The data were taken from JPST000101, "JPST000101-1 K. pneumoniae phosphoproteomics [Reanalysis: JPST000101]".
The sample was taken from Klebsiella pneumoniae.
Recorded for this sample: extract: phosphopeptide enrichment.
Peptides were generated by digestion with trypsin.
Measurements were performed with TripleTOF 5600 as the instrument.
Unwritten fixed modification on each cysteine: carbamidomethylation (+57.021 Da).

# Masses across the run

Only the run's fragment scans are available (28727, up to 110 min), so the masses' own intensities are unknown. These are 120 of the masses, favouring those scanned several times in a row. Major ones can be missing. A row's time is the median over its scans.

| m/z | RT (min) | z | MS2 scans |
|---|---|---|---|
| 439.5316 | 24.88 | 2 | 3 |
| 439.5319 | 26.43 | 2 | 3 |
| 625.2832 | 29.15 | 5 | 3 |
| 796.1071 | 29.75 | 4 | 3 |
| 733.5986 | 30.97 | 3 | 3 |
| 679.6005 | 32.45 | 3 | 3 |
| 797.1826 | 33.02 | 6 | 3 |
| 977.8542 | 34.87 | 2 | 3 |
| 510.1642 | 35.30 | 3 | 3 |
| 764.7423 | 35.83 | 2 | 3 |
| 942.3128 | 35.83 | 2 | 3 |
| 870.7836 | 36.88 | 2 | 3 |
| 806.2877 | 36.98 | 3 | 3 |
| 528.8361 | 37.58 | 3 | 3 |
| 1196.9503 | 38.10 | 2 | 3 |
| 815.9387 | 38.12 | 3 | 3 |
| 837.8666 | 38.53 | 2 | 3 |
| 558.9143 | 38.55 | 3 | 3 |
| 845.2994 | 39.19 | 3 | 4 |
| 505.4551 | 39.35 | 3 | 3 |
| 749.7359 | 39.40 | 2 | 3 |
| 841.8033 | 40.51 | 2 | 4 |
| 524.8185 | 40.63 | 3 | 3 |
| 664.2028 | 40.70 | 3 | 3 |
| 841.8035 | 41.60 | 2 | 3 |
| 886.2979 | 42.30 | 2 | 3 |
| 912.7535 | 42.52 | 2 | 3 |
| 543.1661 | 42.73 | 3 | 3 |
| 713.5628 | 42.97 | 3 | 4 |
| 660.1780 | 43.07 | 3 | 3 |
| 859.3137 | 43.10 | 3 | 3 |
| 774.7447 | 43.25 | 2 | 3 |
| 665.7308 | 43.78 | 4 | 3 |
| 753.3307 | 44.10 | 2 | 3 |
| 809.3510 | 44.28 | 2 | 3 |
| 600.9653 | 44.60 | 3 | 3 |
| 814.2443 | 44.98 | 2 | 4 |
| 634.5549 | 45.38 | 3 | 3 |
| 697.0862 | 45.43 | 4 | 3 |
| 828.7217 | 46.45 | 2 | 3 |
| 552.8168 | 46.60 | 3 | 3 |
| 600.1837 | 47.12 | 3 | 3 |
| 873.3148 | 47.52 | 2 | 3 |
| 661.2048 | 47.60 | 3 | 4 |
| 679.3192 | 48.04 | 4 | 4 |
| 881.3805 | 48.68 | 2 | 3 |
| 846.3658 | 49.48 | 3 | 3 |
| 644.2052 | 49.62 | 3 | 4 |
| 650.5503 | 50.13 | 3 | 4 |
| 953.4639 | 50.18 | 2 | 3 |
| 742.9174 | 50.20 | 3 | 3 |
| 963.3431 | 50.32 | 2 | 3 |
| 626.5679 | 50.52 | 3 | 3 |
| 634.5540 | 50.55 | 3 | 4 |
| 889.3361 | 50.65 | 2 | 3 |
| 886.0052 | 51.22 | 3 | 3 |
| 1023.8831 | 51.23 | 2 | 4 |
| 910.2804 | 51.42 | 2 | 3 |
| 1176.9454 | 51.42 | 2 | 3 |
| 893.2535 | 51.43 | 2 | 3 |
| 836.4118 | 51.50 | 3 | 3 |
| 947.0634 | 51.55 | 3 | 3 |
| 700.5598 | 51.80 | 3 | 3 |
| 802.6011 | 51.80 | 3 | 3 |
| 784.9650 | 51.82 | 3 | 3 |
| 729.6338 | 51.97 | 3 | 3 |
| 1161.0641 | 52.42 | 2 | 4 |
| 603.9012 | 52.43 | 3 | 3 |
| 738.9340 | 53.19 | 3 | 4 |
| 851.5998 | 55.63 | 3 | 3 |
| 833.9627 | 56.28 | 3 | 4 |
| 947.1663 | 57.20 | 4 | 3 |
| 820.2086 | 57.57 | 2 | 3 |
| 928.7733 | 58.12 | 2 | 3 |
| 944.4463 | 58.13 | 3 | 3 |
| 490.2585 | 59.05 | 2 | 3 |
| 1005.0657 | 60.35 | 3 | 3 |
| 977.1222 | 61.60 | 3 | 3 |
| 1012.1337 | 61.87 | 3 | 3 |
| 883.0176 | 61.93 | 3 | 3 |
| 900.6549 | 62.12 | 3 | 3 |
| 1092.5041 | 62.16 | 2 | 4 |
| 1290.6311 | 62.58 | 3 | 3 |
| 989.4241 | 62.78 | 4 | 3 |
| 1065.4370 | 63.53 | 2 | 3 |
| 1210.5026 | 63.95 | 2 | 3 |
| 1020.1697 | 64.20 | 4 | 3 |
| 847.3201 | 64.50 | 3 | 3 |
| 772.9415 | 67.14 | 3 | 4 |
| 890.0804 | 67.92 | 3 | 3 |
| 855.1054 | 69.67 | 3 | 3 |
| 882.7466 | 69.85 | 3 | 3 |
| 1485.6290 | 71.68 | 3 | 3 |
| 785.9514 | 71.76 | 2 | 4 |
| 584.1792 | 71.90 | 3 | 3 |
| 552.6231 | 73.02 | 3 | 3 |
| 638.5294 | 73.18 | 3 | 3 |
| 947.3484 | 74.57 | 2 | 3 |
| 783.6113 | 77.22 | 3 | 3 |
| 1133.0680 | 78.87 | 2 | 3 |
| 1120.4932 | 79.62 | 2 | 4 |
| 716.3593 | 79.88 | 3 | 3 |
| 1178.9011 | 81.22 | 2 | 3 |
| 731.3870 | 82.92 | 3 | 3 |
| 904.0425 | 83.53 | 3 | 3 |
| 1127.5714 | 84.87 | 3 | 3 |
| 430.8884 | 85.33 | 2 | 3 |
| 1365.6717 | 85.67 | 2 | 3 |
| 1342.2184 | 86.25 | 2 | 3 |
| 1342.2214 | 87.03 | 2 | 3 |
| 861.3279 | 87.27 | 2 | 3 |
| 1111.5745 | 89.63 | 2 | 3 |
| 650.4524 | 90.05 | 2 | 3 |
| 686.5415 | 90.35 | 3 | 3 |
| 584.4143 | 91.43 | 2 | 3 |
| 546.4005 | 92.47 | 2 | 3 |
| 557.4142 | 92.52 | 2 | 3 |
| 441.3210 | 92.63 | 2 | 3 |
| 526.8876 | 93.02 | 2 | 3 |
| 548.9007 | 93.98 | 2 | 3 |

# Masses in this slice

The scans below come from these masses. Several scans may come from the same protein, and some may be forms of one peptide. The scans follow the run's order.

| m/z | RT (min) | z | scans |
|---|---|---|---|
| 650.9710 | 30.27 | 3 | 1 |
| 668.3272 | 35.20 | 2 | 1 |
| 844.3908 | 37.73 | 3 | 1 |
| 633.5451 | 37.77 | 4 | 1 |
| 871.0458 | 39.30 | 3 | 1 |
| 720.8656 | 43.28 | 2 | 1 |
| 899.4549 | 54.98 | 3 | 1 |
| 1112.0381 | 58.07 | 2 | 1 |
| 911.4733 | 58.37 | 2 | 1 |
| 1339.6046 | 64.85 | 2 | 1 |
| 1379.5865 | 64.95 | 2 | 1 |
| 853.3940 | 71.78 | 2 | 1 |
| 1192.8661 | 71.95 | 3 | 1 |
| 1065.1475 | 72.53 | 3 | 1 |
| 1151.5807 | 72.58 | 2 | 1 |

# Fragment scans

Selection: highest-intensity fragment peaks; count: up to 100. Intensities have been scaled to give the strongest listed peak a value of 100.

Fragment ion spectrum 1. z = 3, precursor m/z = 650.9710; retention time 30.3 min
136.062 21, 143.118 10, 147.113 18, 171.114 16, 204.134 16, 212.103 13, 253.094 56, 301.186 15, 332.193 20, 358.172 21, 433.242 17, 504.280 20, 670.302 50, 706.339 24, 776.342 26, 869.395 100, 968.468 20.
Potential peptides: {"LGTQANNM(ox)HVYSDATGQK": "almost certain, 99%"}
From: DcrB protein (KPZU09_57040, A0A919HWM2)
Fragment ions: y8+ = 869.395 | y14++ = 776.342 | y7+ = 706.339 | int. GTQA = 358.172 | y3+ = 332.193 | y5+ = 504.280 | y9+ = 968.468 | y1+ = 147.113 | y4+ = 433.242 | b2+ = 171.114 | a2+ = 143.118

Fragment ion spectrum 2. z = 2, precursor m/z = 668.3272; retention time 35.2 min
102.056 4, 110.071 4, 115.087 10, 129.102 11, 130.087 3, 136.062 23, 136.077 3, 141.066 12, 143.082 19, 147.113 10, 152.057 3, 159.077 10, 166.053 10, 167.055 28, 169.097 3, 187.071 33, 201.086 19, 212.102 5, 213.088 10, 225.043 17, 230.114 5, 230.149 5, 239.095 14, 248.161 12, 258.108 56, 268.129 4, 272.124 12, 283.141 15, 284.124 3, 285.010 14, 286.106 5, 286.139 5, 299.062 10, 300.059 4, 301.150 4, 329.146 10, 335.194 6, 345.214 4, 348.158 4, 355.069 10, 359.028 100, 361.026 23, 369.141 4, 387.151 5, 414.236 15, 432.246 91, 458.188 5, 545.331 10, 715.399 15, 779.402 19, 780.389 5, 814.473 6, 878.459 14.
Potential peptides: {"ADAAEVSM(ox)IPSTK": "almost certain, 99%"}
From: Probable transcriptional regulatory protein KPN78578_23430 (KPN78578_23430, A6TB33)
Fragment ions: y4+ = 432.246 | b3+ = 258.108 | b2+ = 187.071 | y7+ = 779.402 | int. AE = 201.086 | int. AA = 143.082 | y7-CH4SO+ = 715.399 | y4-H2O+ = 414.236 | y8+ = 878.459 | int. AAE = 272.124 | y2+ = 248.161 | y1-H2O+ = 129.102 | y5+ = 545.331 | b4+ = 329.146 | y1+ = 147.113 | int. AA-CO = 115.087 | a2+ = 159.077 | y3+ = 335.194 | y8-CH4SO+ = 814.473 | b5+ = 458.188 | int. PST = 286.139 | int. DAAE = 387.151 | y2-H2O+ = 230.149 | a3+ = 230.114 | int. PST-H2O = 268.129 | imm E = 102.056 | a4+ = 301.150 | int. SM(ox)I = 348.158 | y1-NH3+ = 130.087

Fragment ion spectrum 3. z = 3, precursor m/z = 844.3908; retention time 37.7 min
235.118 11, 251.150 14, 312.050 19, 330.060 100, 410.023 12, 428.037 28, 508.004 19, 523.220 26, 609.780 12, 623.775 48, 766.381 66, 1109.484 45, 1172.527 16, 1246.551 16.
Potential peptides: {"SSSFNTDRVDHIYQDPHSSNPK": "about even, 60%", "other": "about even, 40%"}
From: GDP-mannose 4,6-dehydratase (gmd, Q5KQY5), if the peptide is right
Fragment ions: y7+ = 766.381 | b11++ = 623.775 | b10+ = 1109.484 | b5+ = 523.220 | b11+ = 1246.551 | y10+ = 1172.527 | int. HI = 251.150 | int. PH = 235.118

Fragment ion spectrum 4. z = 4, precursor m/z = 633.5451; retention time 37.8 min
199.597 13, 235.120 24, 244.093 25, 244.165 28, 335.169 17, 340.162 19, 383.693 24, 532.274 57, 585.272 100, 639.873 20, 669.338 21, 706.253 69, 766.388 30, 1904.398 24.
Potential peptides: {"SSSFNTDRVDHIYQDPHSSNPK": "about even, 60%", "other": "about even, 40%"}
From: GDP-mannose 4,6-dehydratase (gmd, Q5KQY5), if the peptide is right
Fragment ions: y5+ = 532.274 | y7+ = 766.388 | y2+ = 244.165 | b3-H2O+ = 244.093 | y7++ = 383.693 | int. PH = 235.120 | y6+ = 669.338 | y6++ = 335.169

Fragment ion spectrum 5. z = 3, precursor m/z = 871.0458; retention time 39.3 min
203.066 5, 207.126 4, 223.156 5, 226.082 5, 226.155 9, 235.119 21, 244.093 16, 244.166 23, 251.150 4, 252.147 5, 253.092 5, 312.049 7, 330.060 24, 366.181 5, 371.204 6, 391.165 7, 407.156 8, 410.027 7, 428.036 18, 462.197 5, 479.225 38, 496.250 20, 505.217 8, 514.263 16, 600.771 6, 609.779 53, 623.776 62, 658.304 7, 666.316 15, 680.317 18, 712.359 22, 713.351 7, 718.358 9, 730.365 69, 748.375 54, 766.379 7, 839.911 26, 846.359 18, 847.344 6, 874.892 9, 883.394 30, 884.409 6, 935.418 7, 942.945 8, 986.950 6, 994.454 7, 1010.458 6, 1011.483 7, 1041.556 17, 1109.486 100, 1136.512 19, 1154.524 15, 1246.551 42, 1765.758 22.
Potential peptides: {"SSSFNTDRVDHIYQDPHS(ph)SNPK": "about even, 45%", "SSSFNTDRVDHIYQDPHSS(ph)NPK": "about even, 45%"}
The fragments leave the site open.
From: GDP-mannose 4,6-dehydratase (gmd, Q5KQY5)
Fragment ions (top candidate): b10+ = 1109.486 | b11++ = 623.776 | y7-H3PO4+ = 748.375 | b11+ = 1246.551 | b15++ = 883.394 | y2+ = 244.166 | b15+ = 1765.758 | int. PH = 235.119 | b12++ = 680.317 | y7+ = 846.359 | y5-H3PO4+ = 514.263 | b3-H2O+ = 244.093 | y10-H3PO4+ = 1154.524 | y2-H2O+ = 226.155 | b15-NH3++ = 874.892 | int. YQD = 407.156 | b9+ = 994.454 | b4-H2O+ = 391.165 | int. DRV = 371.204 | int. DH = 253.092 | int. HI-CO = 223.156 | int. HI = 251.150 | int. PH-CO = 207.126

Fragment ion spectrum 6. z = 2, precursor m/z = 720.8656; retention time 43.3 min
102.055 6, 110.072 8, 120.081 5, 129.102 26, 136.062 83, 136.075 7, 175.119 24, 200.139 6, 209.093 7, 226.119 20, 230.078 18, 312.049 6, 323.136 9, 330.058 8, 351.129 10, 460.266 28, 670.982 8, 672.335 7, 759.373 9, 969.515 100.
Potential peptides: {"NDNKPLSPDVWR": "almost certain, 99%"}
From: Phosphoenolpyruvate carboxykinase (ATP) (pckA_2, A0A377W428)
Fragment ions: y8+ = 969.515 | y3+ = 460.266 | y1+ = 175.119 | b2+ = 230.078 | y6+ = 759.373 | y5+ = 672.335

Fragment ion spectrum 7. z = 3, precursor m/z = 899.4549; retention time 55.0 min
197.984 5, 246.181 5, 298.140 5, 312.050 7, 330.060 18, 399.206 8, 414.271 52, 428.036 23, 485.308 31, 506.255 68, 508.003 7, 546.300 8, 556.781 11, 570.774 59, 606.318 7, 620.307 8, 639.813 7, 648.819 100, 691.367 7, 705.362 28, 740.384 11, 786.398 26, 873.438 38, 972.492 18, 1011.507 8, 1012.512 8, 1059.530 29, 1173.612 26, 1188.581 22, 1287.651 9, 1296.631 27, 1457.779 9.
Potential peptides: {"LRFEGHGVDEVGIVESVSGEDAPAVK": "almost certain, 99%"}
From: GDP-mannose 4,6-dehydratase (gmd, Q5KQY5)
Fragment ions: b12++ = 648.819 | b9++ = 506.255 | b10++ = 570.774 | y4+ = 414.271 | y9+ = 873.438 | y5+ = 485.308 | y11+ = 1059.530 | b13++ = 705.362 | b12+ = 1296.631 | y8+ = 786.398 | y12+ = 1188.581 | y10+ = 972.492 | b6+ = 740.384 | y13+ = 1287.651 | b11++ = 620.307 | b4+ = 546.300 | b7++ = 399.206 | b9+ 13C = 1012.512 | b9+ = 1011.507 | b12-H2O++ = 639.813 | y2+ = 246.181

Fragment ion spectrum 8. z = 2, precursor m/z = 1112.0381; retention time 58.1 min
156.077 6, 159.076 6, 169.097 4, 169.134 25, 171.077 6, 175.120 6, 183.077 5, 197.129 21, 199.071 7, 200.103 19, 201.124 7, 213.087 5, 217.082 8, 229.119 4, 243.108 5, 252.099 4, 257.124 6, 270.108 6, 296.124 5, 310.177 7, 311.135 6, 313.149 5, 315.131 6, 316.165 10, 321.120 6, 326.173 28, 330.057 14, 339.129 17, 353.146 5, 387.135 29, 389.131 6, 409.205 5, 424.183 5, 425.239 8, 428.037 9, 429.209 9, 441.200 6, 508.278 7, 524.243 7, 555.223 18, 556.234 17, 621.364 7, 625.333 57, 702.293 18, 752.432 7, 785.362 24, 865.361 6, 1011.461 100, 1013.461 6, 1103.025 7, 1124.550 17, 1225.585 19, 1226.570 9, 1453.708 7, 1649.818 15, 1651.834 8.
Potential peptides: {"AQGTSEPVEVTLPECPAFYK": "almost certain, 99%"}
From: Inositol 2-dehydrogenase (iolG, A6THJ2)
Fragment ions: y8+ = 1011.461 | y5+ = 625.333 | int. PEC = 387.135 | int. EPV = 326.173 | int. PV-CO = 169.134 | y6+ = 785.362 | int. PV = 197.129 | y10+ = 1225.585 | b2+ = 200.103 | int. PECPAF = 702.293 | int. PECPA = 555.223 | b6-H2O+ = 556.234 | y9+ = 1124.550 | y14+ = 1649.818 | int. PAF = 316.165 | int. SE = 217.082 | int. PVEV = 425.239 | int. SE-H2O = 199.071 | y12+ = 1453.708 | y2+ = 310.177 | prec-H2O++ = 1103.025 | int. VT = 201.124 | int. GT = 159.076 | b3+ = 257.124 | b2-NH3+ = 183.077 | int. VE = 229.119 | int. PA = 169.097

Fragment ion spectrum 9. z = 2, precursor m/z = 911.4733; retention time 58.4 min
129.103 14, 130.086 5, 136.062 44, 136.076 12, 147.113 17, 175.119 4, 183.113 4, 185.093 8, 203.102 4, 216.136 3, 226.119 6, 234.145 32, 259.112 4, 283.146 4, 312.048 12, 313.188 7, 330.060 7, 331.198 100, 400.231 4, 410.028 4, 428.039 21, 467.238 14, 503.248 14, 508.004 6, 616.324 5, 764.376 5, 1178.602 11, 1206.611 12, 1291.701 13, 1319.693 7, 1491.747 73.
Potential peptides: {"YFRPAEVETLLGDPSK": "highly likely, 90%"}
From: GDP-mannose 4,6-dehydratase (gmd, Q5KQY5)
Fragment ions: y3+ = 331.198 | b13+ = 1491.747 | y2+ = 234.145 | y1+ = 147.113 | b3+ = 467.238 | y5+ = 503.248 | y1-H2O+ = 129.103 | a11+ = 1291.701 | b10+ = 1206.611 | imm Y = 136.076 | int. PS = 185.093 | b11+ = 1319.693 | y3-H2O+ = 313.188 | y1-NH3+ = 130.086 | b6+ = 764.376 | y6+ = 616.324 | a2+ = 283.146 | y2-H2O+ = 216.136

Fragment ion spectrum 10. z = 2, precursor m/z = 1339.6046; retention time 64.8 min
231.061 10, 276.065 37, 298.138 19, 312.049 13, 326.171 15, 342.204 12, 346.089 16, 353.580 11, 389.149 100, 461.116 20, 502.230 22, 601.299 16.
Potential peptides: {"CDLLVLKPEAYQTPVELDDDDDD": "about even, 60%", "other": "about even, 40%"}
From: Universal stress protein E (CRN12_16360, A0A6B2EWM9), if the peptide is right
Fragment ions: b3+ = 389.149 | b2+ = 276.065 | b4+ = 502.230 | y4-H2O+ = 461.116 | int. PEA = 298.138 | b5+ = 601.299 | y3-H2O+ = 346.089 | int. PVE = 326.171 | int. DLL = 342.204 | y2-H2O+ = 231.061

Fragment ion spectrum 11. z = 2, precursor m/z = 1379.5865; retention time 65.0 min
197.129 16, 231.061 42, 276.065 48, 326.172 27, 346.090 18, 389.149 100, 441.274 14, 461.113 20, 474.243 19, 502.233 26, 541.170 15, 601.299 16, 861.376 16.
Potential peptides: {"CDLLVLKPEAYQT(ph)PVELDDDDDD": "about even, 45%", "CDLLVLKPEAY(ph)QTPVELDDDDDD": "less likely, 15%", "other": "about even, 40%"}
The fragments leave the site open.
From: Universal stress protein E (CRN12_16360, A0A6B2EWM9), if the peptide is right
Fragment ions (top candidate): b3+ = 389.149 | b2+ = 276.065 | y2-H2O+ = 231.061 | int. PVE = 326.172 | b4+ = 502.233 | y4-H2O+ = 461.113 | y3-H2O+ = 346.090 | b5+ = 601.299 | int. PV = 197.129 | int. DLLV = 441.274

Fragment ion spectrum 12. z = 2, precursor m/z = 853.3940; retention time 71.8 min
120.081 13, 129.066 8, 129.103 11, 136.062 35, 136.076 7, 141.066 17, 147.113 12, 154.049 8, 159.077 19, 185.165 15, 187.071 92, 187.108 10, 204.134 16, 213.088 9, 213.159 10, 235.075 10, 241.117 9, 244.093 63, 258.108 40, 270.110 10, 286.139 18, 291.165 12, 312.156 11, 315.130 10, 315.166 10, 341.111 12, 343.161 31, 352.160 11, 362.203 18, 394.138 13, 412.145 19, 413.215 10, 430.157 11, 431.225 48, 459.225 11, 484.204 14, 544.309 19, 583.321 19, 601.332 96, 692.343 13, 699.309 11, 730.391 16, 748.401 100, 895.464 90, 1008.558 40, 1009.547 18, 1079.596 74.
Potential peptides: {"GEAGDVALFFGLS(ph)GTGK": "highly likely, 95%"}
From: Phosphoenolpyruvate carboxykinase (ATP) (pckA_2, A0A377W428)
Fragment ions: y8-H3PO4+ = 748.401 | y7-H3PO4+ = 601.332 | b2+ = 187.071 | y9-H3PO4+ = 895.464 | y11-H3PO4+ = 1079.596 | int. AGD = 244.093 | y5-H3PO4+ = 431.225 | y10-H3PO4+ = 1008.558 | b3+ = 258.108 | int. AGDV = 343.161 | a2+ = 159.077 | y6-H3PO4+ = 544.309 | b5-H2O+ = 412.145 | int. DVA = 286.139 | y4+ = 362.203 | y2+ = 204.134 | imm F = 120.081 | y1+ = 147.113 | y7+ = 699.309 | y1-H2O+ = 129.103 | b5+ = 430.157 | b4+ = 315.130 | y2-NH3+ = 187.108 | int. AG = 129.066

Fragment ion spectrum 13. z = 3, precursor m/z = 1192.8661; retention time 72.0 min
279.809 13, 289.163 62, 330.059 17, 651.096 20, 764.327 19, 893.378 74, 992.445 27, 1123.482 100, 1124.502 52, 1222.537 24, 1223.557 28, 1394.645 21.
Potential peptides: {"GVGGDEDANMETIIYEGYGPGGTAVMVECLSDNR": "about even, 60%", "other": "about even, 40%"}
From: Probable transcriptional regulatory protein KPN78578_23430 (KPN78578_23430, A6TB33), if the peptide is right
Fragment ions: y9+ = 1123.482 | y7+ = 893.378 | y2+ = 289.163 | y8+ = 992.445 | y10+ = 1222.537 | y12+ = 1394.645 | y6+ = 764.327

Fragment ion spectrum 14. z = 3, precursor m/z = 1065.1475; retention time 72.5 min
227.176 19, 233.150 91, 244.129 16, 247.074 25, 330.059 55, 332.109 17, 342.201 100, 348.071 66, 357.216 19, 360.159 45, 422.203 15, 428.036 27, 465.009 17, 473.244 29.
Potential peptides: {"LIDMLEDCDDVQEVYHNGEISDEVAATL": "about even, 60%", "other": "about even, 40%"}
From: Probable transcriptional regulatory protein KPN78578_23430 (KPN78578_23430, A6TB33), if the peptide is right
Fragment ions: b3+ = 342.201 | y2+ = 233.150 | int. IDM = 360.159 | b4+ = 473.244 | int. DM = 247.074 | y4-H2O+ = 357.216 | b2+ = 227.176 | int. SDE = 332.109 | int. AAT = 244.129

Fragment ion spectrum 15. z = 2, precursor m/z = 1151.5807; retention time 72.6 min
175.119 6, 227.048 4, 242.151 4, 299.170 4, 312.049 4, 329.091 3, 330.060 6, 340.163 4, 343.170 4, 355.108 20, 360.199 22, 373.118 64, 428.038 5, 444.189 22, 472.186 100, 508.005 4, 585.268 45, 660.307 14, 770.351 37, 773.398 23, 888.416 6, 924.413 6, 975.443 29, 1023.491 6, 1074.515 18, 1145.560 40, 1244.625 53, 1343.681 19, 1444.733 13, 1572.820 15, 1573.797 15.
Potential peptides: {"CTQVLQGATVVAVSDINADNAR": "almost certain, 99%"}
From: Inositol 2-dehydrogenase (iolG, A6THJ2)
Fragment ions: b4-NH3+ = 472.186 | b3-NH3+ = 373.118 | y12+ = 1244.625 | b5-NH3+ = 585.268 | y11+ = 1145.560 | b7-NH3+ = 770.351 | y9+ = 975.443 | y7+ = 773.398 | y3+ = 360.199 | y13+ = 1343.681 | y10+ = 1074.515 | y16+ = 1572.820 | y6+ = 660.307 | y14+ = 1444.733 | y8+ = 888.416 | y1+ = 175.119 | y3-NH3+ = 343.170 | int. LQ = 242.151 | int. LQG = 299.170

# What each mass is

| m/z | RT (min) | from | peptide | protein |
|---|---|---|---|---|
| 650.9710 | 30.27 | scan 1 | LGTQANNM(ox)HVYSDATGQK | DcrB protein (A0A919HWM2) |
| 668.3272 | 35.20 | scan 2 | ADAAEVSM(ox)IPSTK | KPN78578_23430 |
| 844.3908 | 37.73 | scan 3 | SSSFNTDRVDHIYQDPHSSNPK (uncertain) | gmd, if the peptide is right |
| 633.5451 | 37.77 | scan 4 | SSSFNTDRVDHIYQDPHSSNPK (uncertain) | gmd, if the peptide is right |
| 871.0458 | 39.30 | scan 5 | SSSFNTDRVDHIYQDPHS(ph)SNPK (site uncertain) | gmd |
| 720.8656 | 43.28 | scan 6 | NDNKPLSPDVWR | Phosphoenolpyruvate carboxykinase (ATP) (A0A377W428) |
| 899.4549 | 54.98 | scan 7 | LRFEGHGVDEVGIVESVSGEDAPAVK | gmd |
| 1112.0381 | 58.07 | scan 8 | AQGTSEPVEVTLPECPAFYK | iolG |
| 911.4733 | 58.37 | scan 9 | YFRPAEVETLLGDPSK | gmd |
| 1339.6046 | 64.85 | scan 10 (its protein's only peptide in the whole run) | CDLLVLKPEAYQTPVELDDDDDD (uncertain) | Universal stress protein E (A0A6B2EWM9), if the peptide is right (rests on one peptide) |
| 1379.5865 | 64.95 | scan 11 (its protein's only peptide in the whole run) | CDLLVLKPEAYQT(ph)PVELDDDDDD (only a guess) | Universal stress protein E (A0A6B2EWM9), if the peptide is right (rests on one peptide) |
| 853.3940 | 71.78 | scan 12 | GEAGDVALFFGLS(ph)GTGK | Phosphoenolpyruvate carboxykinase (ATP) (A0A377W428) |
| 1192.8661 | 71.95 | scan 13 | GVGGDEDANMETIIYEGYGPGGTAVMVECLSDNR (uncertain) | KPN78578_23430, if the peptide is right |
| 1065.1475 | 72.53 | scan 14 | LIDMLEDCDDVQEVYHNGEISDEVAATL (uncertain) | KPN78578_23430, if the peptide is right |
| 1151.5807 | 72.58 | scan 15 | CTQVLQGATVVAVSDINADNAR | iolG |

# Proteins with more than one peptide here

- Scans 5, 7 and 9: 3 peptides of GDP-mannose 4,6-dehydratase (gmd, Q5KQY5). These scans cover residues 47-68, 285-310 and 322-337 of its 383 residues. Scans 3 and 4 may belong here too.
- Scans 6 and 12: 2 peptides of Phosphoenolpyruvate carboxykinase (ATP) (pckA_2, A0A377W428). These scans cover residues 92-103 and 238-254 of its 578 residues.
- Scans 8 and 15: 2 peptides of Inositol 2-dehydrogenase (iolG, A6THJ2). These scans cover residues 21-42 and 317-336 of its 337 residues.